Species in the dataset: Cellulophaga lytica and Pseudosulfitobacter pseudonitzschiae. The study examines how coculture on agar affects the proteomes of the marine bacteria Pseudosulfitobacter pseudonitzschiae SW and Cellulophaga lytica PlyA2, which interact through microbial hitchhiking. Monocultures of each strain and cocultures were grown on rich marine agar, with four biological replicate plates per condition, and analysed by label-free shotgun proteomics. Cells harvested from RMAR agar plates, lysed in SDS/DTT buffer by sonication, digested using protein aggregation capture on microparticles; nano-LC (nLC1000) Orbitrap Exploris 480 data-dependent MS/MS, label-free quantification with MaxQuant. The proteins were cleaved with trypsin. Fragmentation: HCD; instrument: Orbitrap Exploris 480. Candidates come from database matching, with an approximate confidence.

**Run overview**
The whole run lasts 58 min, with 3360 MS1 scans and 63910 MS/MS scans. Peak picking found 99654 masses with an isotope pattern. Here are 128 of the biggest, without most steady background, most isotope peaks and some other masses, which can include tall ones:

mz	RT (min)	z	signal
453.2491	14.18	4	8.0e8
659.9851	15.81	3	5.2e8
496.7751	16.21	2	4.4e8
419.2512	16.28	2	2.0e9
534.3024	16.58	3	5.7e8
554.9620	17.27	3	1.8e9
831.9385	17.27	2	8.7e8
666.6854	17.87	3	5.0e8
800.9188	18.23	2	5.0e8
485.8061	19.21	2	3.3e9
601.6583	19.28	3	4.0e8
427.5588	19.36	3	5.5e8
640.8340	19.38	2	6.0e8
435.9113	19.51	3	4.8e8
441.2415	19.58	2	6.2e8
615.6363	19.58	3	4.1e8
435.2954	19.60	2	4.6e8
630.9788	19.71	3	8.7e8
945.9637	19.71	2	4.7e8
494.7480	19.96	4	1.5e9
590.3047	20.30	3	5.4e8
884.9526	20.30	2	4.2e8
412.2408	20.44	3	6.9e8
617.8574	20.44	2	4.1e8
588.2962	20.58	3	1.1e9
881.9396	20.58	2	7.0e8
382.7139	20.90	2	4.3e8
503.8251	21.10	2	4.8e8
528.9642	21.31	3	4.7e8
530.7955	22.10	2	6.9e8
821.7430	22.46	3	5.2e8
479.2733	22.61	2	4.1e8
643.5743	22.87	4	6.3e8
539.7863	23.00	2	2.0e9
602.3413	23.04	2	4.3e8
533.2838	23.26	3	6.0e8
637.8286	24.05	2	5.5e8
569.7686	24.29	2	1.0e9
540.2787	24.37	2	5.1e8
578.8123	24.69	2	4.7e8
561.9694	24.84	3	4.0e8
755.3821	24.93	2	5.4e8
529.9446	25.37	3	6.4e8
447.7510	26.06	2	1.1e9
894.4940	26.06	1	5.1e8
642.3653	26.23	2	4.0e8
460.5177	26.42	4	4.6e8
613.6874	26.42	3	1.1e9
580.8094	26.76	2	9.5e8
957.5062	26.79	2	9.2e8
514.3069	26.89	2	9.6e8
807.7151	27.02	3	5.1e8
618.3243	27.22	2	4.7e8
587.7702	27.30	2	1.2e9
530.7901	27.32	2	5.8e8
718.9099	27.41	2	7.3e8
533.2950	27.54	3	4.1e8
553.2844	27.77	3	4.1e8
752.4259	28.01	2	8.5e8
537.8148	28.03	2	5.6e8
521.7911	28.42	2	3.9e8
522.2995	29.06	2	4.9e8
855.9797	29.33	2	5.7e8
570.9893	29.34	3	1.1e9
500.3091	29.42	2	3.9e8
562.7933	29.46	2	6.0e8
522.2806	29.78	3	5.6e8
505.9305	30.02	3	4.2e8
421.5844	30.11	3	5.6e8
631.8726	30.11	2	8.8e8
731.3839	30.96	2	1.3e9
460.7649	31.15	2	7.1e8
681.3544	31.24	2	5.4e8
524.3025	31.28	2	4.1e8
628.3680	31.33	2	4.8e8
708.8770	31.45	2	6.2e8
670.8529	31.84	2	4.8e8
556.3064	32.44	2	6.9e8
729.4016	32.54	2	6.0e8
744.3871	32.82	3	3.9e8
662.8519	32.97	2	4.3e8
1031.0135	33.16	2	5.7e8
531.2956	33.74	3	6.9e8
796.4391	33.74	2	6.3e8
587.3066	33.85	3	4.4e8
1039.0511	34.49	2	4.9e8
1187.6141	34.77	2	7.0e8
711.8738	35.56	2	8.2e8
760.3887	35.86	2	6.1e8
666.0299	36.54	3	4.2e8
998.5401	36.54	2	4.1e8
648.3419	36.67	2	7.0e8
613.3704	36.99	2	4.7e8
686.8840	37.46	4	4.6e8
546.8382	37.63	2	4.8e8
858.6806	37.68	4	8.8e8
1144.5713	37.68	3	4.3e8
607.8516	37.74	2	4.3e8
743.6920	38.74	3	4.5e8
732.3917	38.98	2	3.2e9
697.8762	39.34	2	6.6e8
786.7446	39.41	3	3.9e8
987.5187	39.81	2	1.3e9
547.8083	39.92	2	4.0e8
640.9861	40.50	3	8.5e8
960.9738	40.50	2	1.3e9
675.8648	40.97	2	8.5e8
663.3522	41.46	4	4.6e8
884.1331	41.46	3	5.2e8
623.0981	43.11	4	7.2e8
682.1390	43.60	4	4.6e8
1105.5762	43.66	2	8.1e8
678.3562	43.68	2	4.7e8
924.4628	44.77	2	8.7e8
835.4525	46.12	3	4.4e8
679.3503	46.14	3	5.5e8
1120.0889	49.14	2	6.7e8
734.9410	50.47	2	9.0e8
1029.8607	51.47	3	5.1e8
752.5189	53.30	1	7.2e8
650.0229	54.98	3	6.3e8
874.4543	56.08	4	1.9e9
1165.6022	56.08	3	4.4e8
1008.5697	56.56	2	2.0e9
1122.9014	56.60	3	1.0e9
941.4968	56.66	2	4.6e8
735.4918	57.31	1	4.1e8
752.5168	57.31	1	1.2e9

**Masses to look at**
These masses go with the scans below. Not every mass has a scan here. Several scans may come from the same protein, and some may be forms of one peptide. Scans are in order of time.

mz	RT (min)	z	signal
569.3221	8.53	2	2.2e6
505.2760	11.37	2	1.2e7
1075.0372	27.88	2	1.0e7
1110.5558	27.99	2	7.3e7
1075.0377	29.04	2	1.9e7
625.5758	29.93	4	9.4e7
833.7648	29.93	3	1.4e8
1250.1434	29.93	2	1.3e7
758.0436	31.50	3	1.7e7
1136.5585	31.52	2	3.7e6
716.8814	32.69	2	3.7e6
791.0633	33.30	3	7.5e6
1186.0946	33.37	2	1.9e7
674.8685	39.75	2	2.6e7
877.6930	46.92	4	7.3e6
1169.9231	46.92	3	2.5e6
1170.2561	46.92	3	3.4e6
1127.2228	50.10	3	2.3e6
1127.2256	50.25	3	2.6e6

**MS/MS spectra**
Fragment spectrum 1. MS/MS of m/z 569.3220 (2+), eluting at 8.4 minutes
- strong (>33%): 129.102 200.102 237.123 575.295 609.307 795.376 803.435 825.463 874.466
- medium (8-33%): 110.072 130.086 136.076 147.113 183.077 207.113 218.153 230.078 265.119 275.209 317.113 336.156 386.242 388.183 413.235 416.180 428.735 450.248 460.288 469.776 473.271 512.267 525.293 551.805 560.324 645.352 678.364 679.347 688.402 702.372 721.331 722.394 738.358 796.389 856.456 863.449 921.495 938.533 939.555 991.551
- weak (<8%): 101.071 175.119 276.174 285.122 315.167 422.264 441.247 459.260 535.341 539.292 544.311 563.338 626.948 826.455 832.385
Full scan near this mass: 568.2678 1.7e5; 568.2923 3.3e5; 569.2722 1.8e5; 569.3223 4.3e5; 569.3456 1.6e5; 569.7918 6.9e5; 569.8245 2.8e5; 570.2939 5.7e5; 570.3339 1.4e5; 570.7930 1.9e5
Candidates: {"AQLHIDGGAKK": "secure, 99%"}
Protein: Glyceraldehyde-3-phosphate dehydrogenase (Celly_2598, F0R9S0)
Assignments: 147.113 y1, 275.209 y2, 460.288 y5, 688.402 y7, 825.463 y8, 413.235 y8^2, 938.533 y9, 469.776 y9^2, 200.102 b2, 450.248 b4, 563.338 b5, 678.364 b6, 863.449 b9, 991.551 b10, 129.102 y1-H2O, 130.086 y1-NH3, 386.242 y4-NH3, 525.293 y10-NH3^2, 183.077 b2-NH3, 535.341 a5, 560.324 prec-H2O^2, 230.078 int. DGG, 101.071 imm Q, 110.072 imm H
Likely interfering peptide: TYATGTASPAAK, charge 2, m/z 569.79; its peaks: 218.153 y2, 265.119 b2, 336.156 b3, 473.271 y5, 544.311 y6, 803.435 y9, 874.466 y10

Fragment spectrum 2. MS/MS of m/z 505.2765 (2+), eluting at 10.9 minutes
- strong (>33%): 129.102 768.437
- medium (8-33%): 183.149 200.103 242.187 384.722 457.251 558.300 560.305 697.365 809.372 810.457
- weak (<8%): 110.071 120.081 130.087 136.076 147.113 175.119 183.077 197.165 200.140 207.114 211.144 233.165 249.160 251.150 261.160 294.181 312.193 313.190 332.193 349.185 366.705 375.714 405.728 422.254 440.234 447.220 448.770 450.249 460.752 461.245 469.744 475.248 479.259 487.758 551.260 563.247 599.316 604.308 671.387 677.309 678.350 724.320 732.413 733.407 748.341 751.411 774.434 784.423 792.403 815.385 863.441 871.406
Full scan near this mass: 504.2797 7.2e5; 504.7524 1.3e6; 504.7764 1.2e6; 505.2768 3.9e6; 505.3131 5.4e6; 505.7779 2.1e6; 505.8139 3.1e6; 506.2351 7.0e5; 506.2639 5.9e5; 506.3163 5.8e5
Relative to scan 1, this peptide measures about 128.09 Da lighter. The peaks in common include that scan's b2, b4, b9 and y1. Shifted by that mass, divided by the ion's charge: scan 1's y5 to 332.193 (y4 here), y7 to 560.305 (y6 here), y8 to 697.365 (y7 here), y8^2 to 349.185 (y7^2 here), y9^2 to 405.728 (y8^2 here).
Candidates: {"AQLHIDGGAK": "secure, 99%"}
Protein: Glyceraldehyde-3-phosphate dehydrogenase (Celly_2598, F0R9S0)
Assignments: 147.113 y1, 332.193 y4, 447.220 y5, 560.305 y6, 697.365 y7, 349.185 y7^2, 405.728 y8^2, 200.103 b2, 313.190 b3, 450.249 b4, 792.403 b8, 863.441 b9, 129.102 y1-H2O, 130.087 y1-NH3, 200.140 y2-H2O, 460.752 y9-H2O^2, 461.245 y9-NH3^2, 183.077 b2-NH3, 422.254 a4, 479.259 int. LHID, 110.071 imm H

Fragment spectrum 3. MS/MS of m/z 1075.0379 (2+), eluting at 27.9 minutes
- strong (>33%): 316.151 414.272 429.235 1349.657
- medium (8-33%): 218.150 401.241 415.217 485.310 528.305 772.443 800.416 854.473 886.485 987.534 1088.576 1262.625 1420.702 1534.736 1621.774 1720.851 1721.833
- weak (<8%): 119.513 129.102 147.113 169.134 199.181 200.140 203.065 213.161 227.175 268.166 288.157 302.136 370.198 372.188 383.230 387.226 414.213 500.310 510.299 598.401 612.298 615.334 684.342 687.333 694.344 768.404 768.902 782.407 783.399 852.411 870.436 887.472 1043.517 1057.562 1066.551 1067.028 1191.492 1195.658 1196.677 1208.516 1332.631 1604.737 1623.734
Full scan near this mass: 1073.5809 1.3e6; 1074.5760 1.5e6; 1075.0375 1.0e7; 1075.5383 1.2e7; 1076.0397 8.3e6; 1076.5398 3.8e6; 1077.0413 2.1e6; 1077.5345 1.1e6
Candidates: {"SDLIVSNASC[+71.0371]TTNC[+71.0371]LAPVAK": "probable, 90%"}
Protein: Glyceraldehyde-3-phosphate dehydrogenase (Celly_2598, F0R9S0)
Assignments: 147.113 y1, 218.150 y2, 414.272 y4, 485.310 y5, 598.401 y6, 772.443 y7, 886.485 y8, 987.534 y9, 1088.576 y10, 1262.625 y11, 1349.657 y12, 1420.702 y13, 1534.736 y14, 1621.774 y15, 1720.851 y16, 203.065 b2, 316.151 b3, 429.235 b4, 528.305 b5, 615.334 b6, 800.416 b8, 129.102 y1-H2O, 200.140 y2-H2O, 1332.631 y12-NH3, 1604.737 y15-NH3, 852.411 y16-NH3^2, 510.299 b5-H2O, 782.407 b8-H2O, 783.399 b8-NH3, 288.157 a3, 401.241 a4, 500.310 a5, 199.181 int. LI-CO, 213.161 int. IV, 227.175 int. LI, 268.166 int. APV, 372.188 int. VSNA

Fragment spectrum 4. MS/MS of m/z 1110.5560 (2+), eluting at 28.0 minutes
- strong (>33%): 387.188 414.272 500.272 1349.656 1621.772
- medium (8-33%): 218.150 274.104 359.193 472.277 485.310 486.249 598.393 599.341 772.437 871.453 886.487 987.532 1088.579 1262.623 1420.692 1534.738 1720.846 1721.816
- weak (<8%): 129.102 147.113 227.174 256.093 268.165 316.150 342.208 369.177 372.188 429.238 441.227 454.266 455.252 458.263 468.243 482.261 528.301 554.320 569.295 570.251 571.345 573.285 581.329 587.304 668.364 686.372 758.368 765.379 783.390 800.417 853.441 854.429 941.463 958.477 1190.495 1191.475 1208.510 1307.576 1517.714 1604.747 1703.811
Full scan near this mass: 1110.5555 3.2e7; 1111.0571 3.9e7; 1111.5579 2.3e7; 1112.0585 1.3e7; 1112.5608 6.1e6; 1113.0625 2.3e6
Relative to scan 3, the neutral mass is about 71.04 Da heavier. Shared peaks include that scan's y9, y10, y11, y12, y13, y14, y15 and y16. Moved by the same mass: scan 3's b2 to 274.104 (b3 here), b3 to 387.188 (b4 here), b4 to 500.272 (b5 here), b5 to 599.341 (b6 here), b6 to 686.372 (b7 here).
Candidates: {"ASDLIVSNASC[+71.0371]TTNC[+71.0371]LAPVAK": "probable, 90%"}
Protein: Glyceraldehyde-3-phosphate dehydrogenase (Celly_2598, F0R9S0)
Assignments: 147.113 y1, 218.150 y2, 414.272 y4, 485.310 y5, 598.393 y6, 772.437 y7, 886.487 y8, 987.532 y9, 1088.579 y10, 1262.623 y11, 1349.656 y12, 1420.692 y13, 1534.738 y14, 1621.772 y15, 1720.846 y16, 274.104 b3, 387.188 b4, 500.272 b5, 599.341 b6, 686.372 b7, 800.417 b8, 871.453 b9, 958.477 b10, 129.102 y1-H2O, 1517.714 y14-NH3, 1604.747 y15-NH3, 1703.811 y16-NH3, 256.093 b3-H2O, 369.177 b4-H2O, 482.261 b5-H2O, 581.329 b6-H2O, 668.364 b7-H2O, 783.390 b8-NH3, 853.441 b9-H2O, 854.429 b9-NH3, 941.463 b10-NH3, 359.193 a4, 472.277 a5, 571.345 a6, 227.174 int. LI, 268.165 int. APV, 316.150 int. SDL, 372.188 int. VSNA

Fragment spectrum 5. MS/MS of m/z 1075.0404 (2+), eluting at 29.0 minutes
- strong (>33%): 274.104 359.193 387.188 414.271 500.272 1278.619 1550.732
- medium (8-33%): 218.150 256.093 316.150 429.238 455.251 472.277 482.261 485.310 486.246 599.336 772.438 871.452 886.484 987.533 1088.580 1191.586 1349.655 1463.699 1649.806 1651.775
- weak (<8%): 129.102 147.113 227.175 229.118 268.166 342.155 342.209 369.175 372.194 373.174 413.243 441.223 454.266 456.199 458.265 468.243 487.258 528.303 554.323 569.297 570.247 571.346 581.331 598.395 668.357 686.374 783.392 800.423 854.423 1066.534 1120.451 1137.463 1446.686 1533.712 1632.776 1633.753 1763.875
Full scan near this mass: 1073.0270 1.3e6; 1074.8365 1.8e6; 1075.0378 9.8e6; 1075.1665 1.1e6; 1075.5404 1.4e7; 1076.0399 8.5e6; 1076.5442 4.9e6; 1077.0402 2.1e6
Candidates: {"SDLIVSANSC[+71.0371]TTNC[+71.0371]LAPVAK": "favoured, 65%", "SDLIVSNASC[+71.0371]TTNC[+71.0371]LAPVAK": "outside chance, 10%", "none of these": "outside chance, 25%"}
These differ by one swap of neighbours.
Assignments under the best match: 147.113 y1, 218.150 y2, 414.271 y4, 485.310 y5, 598.395 y6, 772.438 y7, 886.484 y8, 987.533 y9, 1088.580 y10, 1349.655 y12, 1463.699 y13, 316.150 b3, 429.238 b4, 528.303 b5, 686.374 b7, 800.423 b8, 129.102 y1-H2O, 1446.686 y13-NH3, 668.357 b7-H2O, 783.392 b8-NH3, 1066.534 prec-NH3^2, 268.166 int. APV

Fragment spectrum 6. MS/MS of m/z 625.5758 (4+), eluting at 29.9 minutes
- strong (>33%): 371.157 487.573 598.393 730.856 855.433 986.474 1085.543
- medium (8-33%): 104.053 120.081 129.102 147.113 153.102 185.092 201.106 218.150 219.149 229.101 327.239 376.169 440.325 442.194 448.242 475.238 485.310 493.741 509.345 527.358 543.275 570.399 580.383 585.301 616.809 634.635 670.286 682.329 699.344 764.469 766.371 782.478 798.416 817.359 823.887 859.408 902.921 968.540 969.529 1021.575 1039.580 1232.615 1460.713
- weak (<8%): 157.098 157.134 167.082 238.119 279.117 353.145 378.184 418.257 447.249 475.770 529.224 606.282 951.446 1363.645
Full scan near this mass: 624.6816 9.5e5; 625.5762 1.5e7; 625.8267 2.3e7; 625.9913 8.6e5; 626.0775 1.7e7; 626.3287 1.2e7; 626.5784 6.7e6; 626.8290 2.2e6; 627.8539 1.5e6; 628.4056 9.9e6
Candidates: {"KVVISAPSADAPMFVMGVNHTEAK": "secure, 99%"}
Protein: Glyceraldehyde-3-phosphate dehydrogenase (Celly_2598, F0R9S0)
Assignments: 147.113 y1, 218.150 y2, 448.242 y4, 585.301 y5, 699.344 y6, 798.416 y7, 855.433 y8, 986.474 y9, 493.741 y9^2, 1085.543 y10, 543.275 y10^2, 1232.615 y11, 616.809 y11^2, 1363.645 y12, 682.329 y12^2, 1460.713 y13, 730.856 y13^2, 487.573 y13^3, 766.371 y14^2, 823.887 y15^2, 859.408 y16^2, 902.921 y17^2, 951.446 y18^2, 634.635 y18^3, 327.239 b3, 440.325 b4, 527.358 b5, 598.393 b6, 782.478 b8, 968.540 b10, 1039.580 b11, 129.102 y1-H2O, 509.345 b5-H2O, 580.383 b6-H2O, 764.469 b8-H2O, 418.257 b9-H2O^2, 475.770 b10-H2O^2, 1021.575 b11-H2O, 570.399 a6, 157.098 int. GV, 167.082 int. PS-H2O, 185.092 int. PS, 201.106 int. PM-CO, 229.101 int. PM, 279.117 int. MF, 371.157 int. PSAD, 376.169 int. PMF, 378.184 int. MFV, 442.194 int. PSADA, 475.238 int. PMFV, 606.282 int. PMFVM, 104.053 imm M, 120.081 imm F

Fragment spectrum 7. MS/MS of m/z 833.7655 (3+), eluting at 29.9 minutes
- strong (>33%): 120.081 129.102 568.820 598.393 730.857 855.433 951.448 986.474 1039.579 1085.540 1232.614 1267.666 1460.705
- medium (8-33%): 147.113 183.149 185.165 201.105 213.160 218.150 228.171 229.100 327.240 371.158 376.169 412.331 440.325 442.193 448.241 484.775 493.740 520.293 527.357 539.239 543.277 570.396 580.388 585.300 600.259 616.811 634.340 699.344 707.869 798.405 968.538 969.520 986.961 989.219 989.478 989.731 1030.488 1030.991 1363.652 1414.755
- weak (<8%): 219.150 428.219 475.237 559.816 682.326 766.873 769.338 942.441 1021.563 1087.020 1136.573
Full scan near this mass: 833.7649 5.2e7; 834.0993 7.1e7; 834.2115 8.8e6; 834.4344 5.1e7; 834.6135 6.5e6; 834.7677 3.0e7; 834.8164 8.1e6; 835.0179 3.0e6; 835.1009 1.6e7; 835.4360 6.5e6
Same neutral mass as scan 6, at another charge and at about the same time. Shared peaks include that scan's y10^2, y11, y11^2, y12, y12^2, y13, y13^2 and y18^2.
Candidates: {"KVVISAPSADAPMFVMGVNHTEAK": "secure, 99%"}
Protein: Glyceraldehyde-3-phosphate dehydrogenase (Celly_2598, F0R9S0)
Assignments: 147.113 y1, 218.150 y2, 448.241 y4, 585.300 y5, 699.344 y6, 798.405 y7, 855.433 y8, 428.219 y8^2, 986.474 y9, 493.740 y9^2, 1085.540 y10, 543.277 y10^2, 1232.614 y11, 616.811 y11^2, 1363.652 y12, 682.326 y12^2, 1460.705 y13, 730.857 y13^2, 951.448 y18^2, 986.961 y19^2, 1030.488 y20^2, 1087.020 y21^2, 228.171 b2, 327.240 b3, 440.325 b4, 527.357 b5, 598.393 b6, 968.538 b10, 484.775 b10^2, 1039.579 b11, 520.293 b11^2, 568.820 b12^2, 1267.666 b13, 634.340 b13^2, 707.869 b14^2, 129.102 y1-H2O, 942.441 y18-H2O^2, 580.388 b6-H2O, 1021.563 b11-H2O, 559.816 b12-H2O^2, 412.331 a4, 570.396 a6, 185.165 int. VI-CO, 201.105 int. PM-CO, 213.160 int. VI, 229.100 int. PM, 371.158 int. PSAD, 376.169 int. PMF, 442.193 int. PSADA, 475.237 int. PMFV, 120.081 imm F, 1030.991 y20^2+i

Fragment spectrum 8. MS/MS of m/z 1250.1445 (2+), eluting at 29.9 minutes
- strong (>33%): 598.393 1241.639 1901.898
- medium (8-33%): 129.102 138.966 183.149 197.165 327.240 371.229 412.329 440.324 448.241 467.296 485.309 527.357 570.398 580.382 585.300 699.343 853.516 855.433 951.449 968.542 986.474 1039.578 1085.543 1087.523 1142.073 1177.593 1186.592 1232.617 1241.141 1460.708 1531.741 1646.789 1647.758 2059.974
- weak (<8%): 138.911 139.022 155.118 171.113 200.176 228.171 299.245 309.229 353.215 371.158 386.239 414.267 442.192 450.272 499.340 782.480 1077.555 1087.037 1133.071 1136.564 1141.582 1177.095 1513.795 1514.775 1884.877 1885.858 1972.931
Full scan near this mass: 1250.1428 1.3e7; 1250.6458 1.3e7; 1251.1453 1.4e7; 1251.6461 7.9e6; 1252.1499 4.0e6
Same neutral mass as scan 7, at another charge and at about the same time. Recurring here: that scan's y6, y8, y9, y10, y11, y13, y18^2 and y21^2.
Candidates: {"KVVISAPSADAPMFVMGVNHTEAK": "secure, 99%"}
Protein: Glyceraldehyde-3-phosphate dehydrogenase (Celly_2598, F0R9S0)
Assignments: 448.241 y4, 585.300 y5, 699.343 y6, 855.433 y8, 986.474 y9, 1085.543 y10, 1232.617 y11, 1460.708 y13, 1531.741 y14, 1901.898 y18, 951.449 y18^2, 1972.931 y19, 2059.974 y20, 1087.037 y21^2, 1136.564 y22^2, 228.171 b2, 327.240 b3, 440.324 b4, 527.357 b5, 598.393 b6, 782.480 b8, 853.516 b9, 968.542 b10, 1039.578 b11, 1141.582 b22^2, 1177.095 b23^2, 129.102 y1-H2O, 1884.877 y18-NH3, 309.229 b3-H2O, 580.382 b6-H2O, 200.176 a2, 299.245 a3, 412.329 a4, 570.398 a6, 1241.141 prec-H2O^2, 1241.639 prec-NH3^2, 371.158 int. PSAD, 371.229 int. VISA, 442.192 int. PSADA, 1177.593 b23^2+i

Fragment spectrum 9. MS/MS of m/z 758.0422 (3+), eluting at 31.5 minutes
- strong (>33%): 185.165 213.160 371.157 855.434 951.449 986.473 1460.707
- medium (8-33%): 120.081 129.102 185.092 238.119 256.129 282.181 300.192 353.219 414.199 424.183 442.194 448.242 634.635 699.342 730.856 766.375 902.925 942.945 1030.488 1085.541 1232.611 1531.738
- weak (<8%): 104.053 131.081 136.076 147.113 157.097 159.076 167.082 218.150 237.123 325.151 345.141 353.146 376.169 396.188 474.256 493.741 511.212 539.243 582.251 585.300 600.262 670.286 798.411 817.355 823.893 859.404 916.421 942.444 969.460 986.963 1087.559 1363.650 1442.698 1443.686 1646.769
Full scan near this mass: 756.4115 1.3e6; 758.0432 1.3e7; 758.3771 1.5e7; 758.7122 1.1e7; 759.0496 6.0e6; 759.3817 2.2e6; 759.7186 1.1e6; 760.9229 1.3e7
Relative to scan 6, this peptide measures about 227.17 Da lighter. Recurring here: scan 6's y12, y13, y13^2, y14^2, y15^2, y16^2, y17^2 and y18^2. Moved by the same mass: scan 6's b4 to 213.160 (b2 here), b5 to 300.192 (b3 here).
Candidates: {"VISAPSADAPMFVMGVNHTEAK": "secure, 99%"}
Protein: Glyceraldehyde-3-phosphate dehydrogenase (Celly_2598, F0R9S0)
Assignments: 147.113 y1, 218.150 y2, 448.242 y4, 585.300 y5, 699.342 y6, 798.411 y7, 855.434 y8, 986.473 y9, 493.741 y9^2, 1085.541 y10, 1232.611 y11, 1363.650 y12, 1460.707 y13, 730.856 y13^2, 1531.738 y14, 766.375 y14^2, 1646.769 y15, 823.893 y15^2, 859.404 y16^2, 902.925 y17^2, 951.449 y18^2, 986.963 y19^2, 1030.488 y20^2, 213.160 b2, 300.192 b3, 129.102 y1-H2O, 1442.698 y13-H2O, 1443.686 y13-NH3, 942.444 y18-H2O^2, 282.181 b3-H2O, 353.219 b4-H2O, 185.165 a2, 131.081 int. SA-CO, 157.097 int. GV, 159.076 int. SA, 167.082 int. PS-H2O, 185.092 int. PS, 238.119 int. SAP-H2O, 256.129 int. SAP, 345.141 int. SADA, 371.157 int. PSAD, 376.169 int. PMF, 442.194 int. PSADA, 539.243 int. PSADAP, 104.053 imm M, 120.081 imm F, 942.945 y18-H2O^2+i

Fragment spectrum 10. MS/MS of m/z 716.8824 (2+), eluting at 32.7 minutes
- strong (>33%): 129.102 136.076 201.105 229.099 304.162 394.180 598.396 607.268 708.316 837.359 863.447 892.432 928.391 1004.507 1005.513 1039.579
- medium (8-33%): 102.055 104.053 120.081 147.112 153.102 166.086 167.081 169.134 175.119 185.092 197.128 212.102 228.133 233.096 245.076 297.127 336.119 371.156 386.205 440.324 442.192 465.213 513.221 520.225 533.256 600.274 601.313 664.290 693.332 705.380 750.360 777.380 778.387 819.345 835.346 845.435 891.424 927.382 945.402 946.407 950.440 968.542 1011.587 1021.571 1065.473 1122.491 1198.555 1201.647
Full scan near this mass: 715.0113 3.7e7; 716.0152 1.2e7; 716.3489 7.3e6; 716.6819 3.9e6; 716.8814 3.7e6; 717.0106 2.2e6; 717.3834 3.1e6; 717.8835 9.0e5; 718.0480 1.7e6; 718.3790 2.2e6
Compared with scan 6, the neutral mass is about 1066.52 Da lighter. Shared peaks include that scan's b4, b6, b10 and b11. Moved by the same mass: that scan's y11 to 166.086 (y1 here), y12 to 297.127 (y2 here), y13 to 394.180 (y3 here).
Candidates: {"KVVISAPSADAPMF": "probable, 90%"}
Protein: Glyceraldehyde-3-phosphate dehydrogenase (Celly_2598, F0R9S0)
Assignments: 166.086 y1, 297.127 y2, 394.180 y3, 465.213 y4, 440.324 b4, 598.396 b6, 968.542 b10, 1039.579 b11, 1021.571 b11-H2O, 1011.587 a11, 371.156 int. PSAD, 442.192 int. PSADA, 104.053 imm M, 120.081 imm F

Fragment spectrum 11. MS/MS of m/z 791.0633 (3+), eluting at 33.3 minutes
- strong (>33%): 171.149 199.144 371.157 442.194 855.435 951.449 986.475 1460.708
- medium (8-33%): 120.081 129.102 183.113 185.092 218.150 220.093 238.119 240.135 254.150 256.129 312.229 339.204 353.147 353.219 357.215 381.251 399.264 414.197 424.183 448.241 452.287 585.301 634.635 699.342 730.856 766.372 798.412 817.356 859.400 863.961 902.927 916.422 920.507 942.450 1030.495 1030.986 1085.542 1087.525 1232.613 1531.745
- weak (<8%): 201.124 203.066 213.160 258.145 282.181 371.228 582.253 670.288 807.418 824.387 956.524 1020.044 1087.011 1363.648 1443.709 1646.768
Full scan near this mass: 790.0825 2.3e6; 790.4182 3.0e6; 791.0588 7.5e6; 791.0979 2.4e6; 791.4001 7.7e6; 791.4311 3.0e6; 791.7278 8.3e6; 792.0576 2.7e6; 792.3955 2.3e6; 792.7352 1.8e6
Compared with scan 9, the neutral mass is about 99.06 Da heavier. Shared peaks include scan 9's y13, y13^2, y14, y14^2, y15, y16^2, y17^2 and y18^2. Moved by the same mass: scan 9's b2 to 312.229 (b3 here), b3 to 399.264 (b4 here).
Candidates: {"VVISAPSADAPMFVMGVNHTEAK": "secure, 99%"}
Protein: Glyceraldehyde-3-phosphate dehydrogenase (Celly_2598, F0R9S0)
Assignments: 218.150 y2, 448.241 y4, 585.301 y5, 699.342 y6, 798.412 y7, 855.435 y8, 986.475 y9, 1085.542 y10, 1232.613 y11, 1363.648 y12, 1460.708 y13, 730.856 y13^2, 1531.745 y14, 766.372 y14^2, 1646.768 y15, 859.400 y16^2, 902.927 y17^2, 951.449 y18^2, 199.144 b2, 312.229 b3, 399.264 b4, 129.102 y1-H2O, 201.124 y2-NH3, 942.450 y18-H2O^2, 381.251 b4-H2O, 452.287 b5-H2O, 171.149 a2, 185.092 int. PS, 213.160 int. VI, 238.119 int. SAP-H2O, 256.129 int. SAP, 371.157 int. PSAD, 371.228 int. VISA, 442.194 int. PSADA, 120.081 imm F

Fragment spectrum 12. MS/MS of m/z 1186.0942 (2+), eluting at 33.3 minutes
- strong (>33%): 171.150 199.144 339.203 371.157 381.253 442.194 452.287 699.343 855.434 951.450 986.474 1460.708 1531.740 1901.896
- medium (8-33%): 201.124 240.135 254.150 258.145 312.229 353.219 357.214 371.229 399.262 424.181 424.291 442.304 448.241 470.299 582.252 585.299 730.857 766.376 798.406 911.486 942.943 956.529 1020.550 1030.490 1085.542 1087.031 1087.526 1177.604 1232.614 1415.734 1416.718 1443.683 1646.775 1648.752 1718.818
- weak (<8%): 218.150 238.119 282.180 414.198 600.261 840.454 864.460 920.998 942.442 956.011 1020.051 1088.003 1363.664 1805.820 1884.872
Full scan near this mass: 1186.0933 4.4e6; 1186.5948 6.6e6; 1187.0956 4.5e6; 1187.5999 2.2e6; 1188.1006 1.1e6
The same neutral mass as scan 11, at another charge and at about the same time. The peaks in common include scan 11's y11, y12, y13, y13^2, y14, y14^2, y15 and y18^2.
Candidates: {"VVISAPSADAPMFVMGVNHTEAK": "secure, 99%"}
Protein: Glyceraldehyde-3-phosphate dehydrogenase (Celly_2598, F0R9S0)
Assignments: 218.150 y2, 448.241 y4, 585.299 y5, 699.343 y6, 798.406 y7, 855.434 y8, 986.474 y9, 1085.542 y10, 1232.614 y11, 1363.664 y12, 1460.708 y13, 730.857 y13^2, 1531.740 y14, 766.376 y14^2, 1646.775 y15, 1901.896 y18, 951.450 y18^2, 1030.490 y20^2, 1087.031 y21^2, 199.144 b2, 312.229 b3, 399.262 b4, 470.299 b5, 840.454 b9, 911.486 b10, 201.124 y2-NH3, 1443.683 y13-NH3, 1884.872 y18-NH3, 942.442 y18-H2O^2, 942.943 y18-NH3^2, 381.253 b4-H2O, 452.287 b5-H2O, 171.150 a2, 442.304 a5, 371.157 int. PSAD, 371.229 int. VISA, 442.194 int. PSADA, 1087.526 y21^2+i

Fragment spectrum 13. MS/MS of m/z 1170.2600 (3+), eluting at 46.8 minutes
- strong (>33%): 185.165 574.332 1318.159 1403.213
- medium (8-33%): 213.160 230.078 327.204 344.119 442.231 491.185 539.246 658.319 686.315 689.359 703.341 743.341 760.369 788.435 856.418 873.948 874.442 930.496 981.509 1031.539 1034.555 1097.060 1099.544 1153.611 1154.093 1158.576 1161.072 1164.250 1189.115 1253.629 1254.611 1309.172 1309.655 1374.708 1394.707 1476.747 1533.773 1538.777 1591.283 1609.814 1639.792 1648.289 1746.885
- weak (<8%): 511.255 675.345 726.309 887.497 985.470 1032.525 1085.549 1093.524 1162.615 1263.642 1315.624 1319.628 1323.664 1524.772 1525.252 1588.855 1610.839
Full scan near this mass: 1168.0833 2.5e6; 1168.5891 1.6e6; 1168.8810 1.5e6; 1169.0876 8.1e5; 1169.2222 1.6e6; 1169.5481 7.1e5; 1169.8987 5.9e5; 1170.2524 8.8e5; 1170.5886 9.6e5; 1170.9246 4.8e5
Candidates: {"VLNDNFGIEEALMTTIHASTSTQFVVDSPSRK isolated at M+1": "secure, 99%"}
Protein: Glyceraldehyde-3-phosphate dehydrogenase (Celly_2598, F0R9S0)
Assignments: 574.332 y5, 689.359 y6, 788.435 y7, 887.497 y8, 1034.555 y9, 1162.615 y10, 1538.777 y14, 1609.814 y15, 1746.885 y16, 873.948 y16^2, 930.496 y17^2, 1031.539 y19^2, 1097.060 y20^2, 1153.611 y21^2, 1189.115 y22^2, 1253.629 y23^2, 1318.159 y24^2, 1374.708 y25^2, 1403.213 y26^2, 1476.747 y27^2, 1533.773 y28^2, 1591.283 y29^2, 1648.289 y30^2, 213.160 b2, 327.204 b3, 442.231 b4, 703.341 b6, 760.369 b7, 985.470 b18^2, 1309.172 y24-H2O^2, 1309.655 y24-NH3^2, 1394.707 y26-NH3^2, 1524.772 y28-H2O^2, 1525.252 y28-NH3^2, 1639.792 y30-NH3^2, 539.246 b5-NH3, 686.315 b6-NH3, 743.341 b7-NH3, 856.418 b8-NH3, 185.165 a2, 675.345 a6, 1164.250 prec-NH3^3, 230.078 int. ND, 344.119 int. NDN, 874.442 y16^2+i

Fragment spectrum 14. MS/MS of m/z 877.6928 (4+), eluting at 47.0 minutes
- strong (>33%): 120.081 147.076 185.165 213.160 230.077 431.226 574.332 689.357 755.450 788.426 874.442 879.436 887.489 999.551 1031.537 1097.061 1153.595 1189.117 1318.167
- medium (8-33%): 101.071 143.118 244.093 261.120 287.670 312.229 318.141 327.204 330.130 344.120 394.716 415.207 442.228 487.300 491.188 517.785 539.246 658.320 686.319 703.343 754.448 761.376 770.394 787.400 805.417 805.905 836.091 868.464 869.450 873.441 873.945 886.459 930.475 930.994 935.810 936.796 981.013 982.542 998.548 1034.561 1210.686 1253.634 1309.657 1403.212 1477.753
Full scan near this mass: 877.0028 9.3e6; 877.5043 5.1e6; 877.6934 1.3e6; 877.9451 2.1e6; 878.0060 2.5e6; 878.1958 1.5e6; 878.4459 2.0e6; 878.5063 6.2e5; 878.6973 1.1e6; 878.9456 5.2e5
Candidates: {"VLNDNFGIEEALMTTIHASTSTQFVVDSPSRK": "secure, 99%"}
Protein: Glyceraldehyde-3-phosphate dehydrogenase (Celly_2598, F0R9S0)
Assignments: 487.300 y4, 574.332 y5, 287.670 y5^2, 689.357 y6, 788.426 y7, 394.716 y7^2, 887.489 y8, 1034.561 y9, 517.785 y9^2, 805.417 y15^2, 873.945 y16^2, 930.475 y17^2, 981.013 y18^2, 1031.537 y19^2, 1097.061 y20^2, 1153.595 y21^2, 1189.117 y22^2, 1253.634 y23^2, 836.091 y23^3, 1318.167 y24^2, 1403.212 y26^2, 935.810 y26^3, 213.160 b2, 327.204 b3, 442.228 b4, 703.343 b6, 873.441 b8, 761.376 y14-NH3^2, 1309.657 y24-NH3^2, 539.246 b5-NH3, 686.319 b6-NH3, 185.165 a2, 230.077 int. ND, 330.130 int. EEA, 344.120 int. NDN, 491.188 int. NDNF, 101.071 imm Q, 120.081 imm F, 874.442 y16^2+i
Likely interfering peptide: VIVIGSGDSGLPLILGNQ, charge 2, m/z 876.50; its peaks: 147.076 y1, 261.120 y2, 312.229 b3, 318.141 y3, 431.226 y4, 754.448 y7, 998.548 b11

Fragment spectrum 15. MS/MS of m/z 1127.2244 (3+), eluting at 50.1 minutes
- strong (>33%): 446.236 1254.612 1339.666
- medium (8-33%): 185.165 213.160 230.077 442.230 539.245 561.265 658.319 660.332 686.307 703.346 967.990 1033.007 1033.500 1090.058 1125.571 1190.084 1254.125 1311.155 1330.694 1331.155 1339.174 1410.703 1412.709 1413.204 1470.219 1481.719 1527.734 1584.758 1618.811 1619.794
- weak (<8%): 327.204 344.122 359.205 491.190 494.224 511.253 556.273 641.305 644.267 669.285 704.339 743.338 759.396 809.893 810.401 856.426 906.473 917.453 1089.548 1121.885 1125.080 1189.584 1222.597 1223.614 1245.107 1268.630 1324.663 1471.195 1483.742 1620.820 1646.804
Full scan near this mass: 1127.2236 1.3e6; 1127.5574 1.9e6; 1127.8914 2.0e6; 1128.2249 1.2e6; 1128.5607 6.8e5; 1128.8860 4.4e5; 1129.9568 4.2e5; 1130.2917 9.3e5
Against scan 14, this peptide measures about 128.09 Da lighter. Shared peaks include that scan's b2, b3, b4 and b6. Moved by the same mass: scan 14's y4 to 359.205 (y3 here), y5 to 446.236 (y4 here), y6 to 561.265 (y5 here), y7 to 660.332 (y6 here), y8 to 759.396 (y7 here).
Candidates: {"VLNDNFGIEEALMTTIHASTSTQFVVDSPSR": "secure, 99%"}
Protein: Glyceraldehyde-3-phosphate dehydrogenase (Celly_2598, F0R9S0)
Assignments: 359.205 y3, 446.236 y4, 561.265 y5, 660.332 y6, 759.396 y7, 906.473 y8, 1222.597 y11, 1410.703 y13, 1481.719 y14, 1618.811 y15, 809.893 y15^2, 1033.007 y19^2, 1089.548 y20^2, 1125.080 y21^2, 1189.584 y22^2, 1254.125 y23^2, 1339.174 y25^2, 1412.709 y26^2, 213.160 b2, 327.204 b3, 442.230 b4, 556.273 b5, 703.346 b6, 1311.155 b24^2, 1245.107 y23-H2O^2, 539.245 b5-NH3, 686.307 b6-NH3, 743.338 b7-NH3, 856.426 b8-NH3, 185.165 a2, 230.077 int. ND, 344.122 int. NDN, 491.190 int. NDNF, 810.401 y15^2+i, 1033.500 y19^2+i, 1090.058 y20^2+i, 1190.084 y22^2+i, 1413.204 y26^2+i

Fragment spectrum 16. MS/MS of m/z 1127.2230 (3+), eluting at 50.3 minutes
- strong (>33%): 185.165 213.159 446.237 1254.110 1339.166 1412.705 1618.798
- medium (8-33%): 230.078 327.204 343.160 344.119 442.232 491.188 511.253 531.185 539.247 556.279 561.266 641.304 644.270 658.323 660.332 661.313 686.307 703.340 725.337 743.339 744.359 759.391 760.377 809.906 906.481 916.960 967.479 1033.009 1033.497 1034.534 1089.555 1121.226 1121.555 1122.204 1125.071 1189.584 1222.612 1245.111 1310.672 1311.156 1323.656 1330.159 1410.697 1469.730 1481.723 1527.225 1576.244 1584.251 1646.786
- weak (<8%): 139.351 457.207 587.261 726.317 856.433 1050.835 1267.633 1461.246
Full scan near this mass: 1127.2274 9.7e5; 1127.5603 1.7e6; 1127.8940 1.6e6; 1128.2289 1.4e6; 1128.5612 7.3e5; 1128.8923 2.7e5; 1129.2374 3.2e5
Same precursor as scan 15 and at about the same time. Recurring here: that scan's y15^2, y19^2, y20^2, y21^2, y22^2, y23^2, y25^2 and y26^2.
Candidates: {"VLNDNFGIEEALMTTIHASTSTQFVVDSPSR": "secure, 98%"}
Protein: Glyceraldehyde-3-phosphate dehydrogenase (Celly_2598, F0R9S0)
Assignments: 446.237 y4, 561.266 y5, 660.332 y6, 759.391 y7, 906.481 y8, 1034.534 y9, 1222.612 y11, 1323.656 y12, 1410.697 y13, 1481.723 y14, 1618.798 y15, 809.906 y15^2, 916.960 y17^2, 967.479 y18^2, 1033.009 y19^2, 1089.555 y20^2, 1125.071 y21^2, 1189.584 y22^2, 1254.110 y23^2, 1310.672 y24^2, 1339.166 y25^2, 1412.705 y26^2, 1469.730 y27^2, 1527.225 y28^2, 1584.251 y29^2, 213.159 b2, 327.204 b3, 442.232 b4, 556.279 b5, 703.340 b6, 760.377 b7, 1311.156 b24^2, 1245.111 y23-H2O^2, 1330.159 y25-H2O^2, 539.247 b5-NH3, 686.307 b6-NH3, 743.339 b7-NH3, 856.433 b8-NH3, 185.165 a2, 1121.226 prec-H2O^3, 1121.555 prec-NH3^3, 230.078 int. ND, 343.160 int. LND, 344.119 int. NDN, 457.207 int. LNDN, 491.188 int. NDNF

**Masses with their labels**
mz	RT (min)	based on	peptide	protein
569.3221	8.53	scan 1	AQLHIDGGAKK	Glyceraldehyde-3-phosphate dehydrogenase (F0R9S0)
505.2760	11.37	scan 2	AQLHIDGGAK	Glyceraldehyde-3-phosphate dehydrogenase (F0R9S0)
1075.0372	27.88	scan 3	SDLIVSNASC[+71.0371]TTNC[+71.0371]LAPVAK	Glyceraldehyde-3-phosphate dehydrogenase (F0R9S0)
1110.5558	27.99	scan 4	ASDLIVSNASC[+71.0371]TTNC[+71.0371]LAPVAK	Glyceraldehyde-3-phosphate dehydrogenase (F0R9S0)
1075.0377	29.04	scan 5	SDLIVSANSC[+71.0371]TTNC[+71.0371]LAPVAK (uncertain)	-
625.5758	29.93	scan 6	KVVISAPSADAPMFVMGVNHTEAK	Glyceraldehyde-3-phosphate dehydrogenase (F0R9S0)
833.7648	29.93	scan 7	KVVISAPSADAPMFVMGVNHTEAK	Glyceraldehyde-3-phosphate dehydrogenase (F0R9S0)
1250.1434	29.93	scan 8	KVVISAPSADAPMFVMGVNHTEAK	Glyceraldehyde-3-phosphate dehydrogenase (F0R9S0)
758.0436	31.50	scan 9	VISAPSADAPMFVMGVNHTEAK	Glyceraldehyde-3-phosphate dehydrogenase (F0R9S0)
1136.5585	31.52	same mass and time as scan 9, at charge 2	VISAPSADAPMFVMGVNHTEAK	Glyceraldehyde-3-phosphate dehydrogenase (F0R9S0)
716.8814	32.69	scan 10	KVVISAPSADAPMF	Glyceraldehyde-3-phosphate dehydrogenase (F0R9S0)
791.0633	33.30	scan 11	VVISAPSADAPMFVMGVNHTEAK	Glyceraldehyde-3-phosphate dehydrogenase (F0R9S0)
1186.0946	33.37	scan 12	VVISAPSADAPMFVMGVNHTEAK	Glyceraldehyde-3-phosphate dehydrogenase (F0R9S0)
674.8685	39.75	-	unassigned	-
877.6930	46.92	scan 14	VLNDNFGIEEALMTTIHASTSTQFVVDSPSRK	Glyceraldehyde-3-phosphate dehydrogenase (F0R9S0)
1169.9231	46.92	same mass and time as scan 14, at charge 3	VLNDNFGIEEALMTTIHASTSTQFVVDSPSRK	Glyceraldehyde-3-phosphate dehydrogenase (F0R9S0)
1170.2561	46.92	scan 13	VLNDNFGIEEALMTTIHASTSTQFVVDSPSRK isolated at M+1	Glyceraldehyde-3-phosphate dehydrogenase (F0R9S0)
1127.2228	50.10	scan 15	VLNDNFGIEEALMTTIHASTSTQFVVDSPSR	Glyceraldehyde-3-phosphate dehydrogenase (F0R9S0)
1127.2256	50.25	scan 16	VLNDNFGIEEALMTTIHASTSTQFVVDSPSR	Glyceraldehyde-3-phosphate dehydrogenase (F0R9S0)

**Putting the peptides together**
- Scans 1, 2, 3, 4, 6, 7, 8, 9, 10, 11, 12, 13, 14, 15 and 16: 10 peptides of Glyceraldehyde-3-phosphate dehydrogenase (Celly_2598, F0R9S0). These scans cover residues 107-193 of its 333 residues.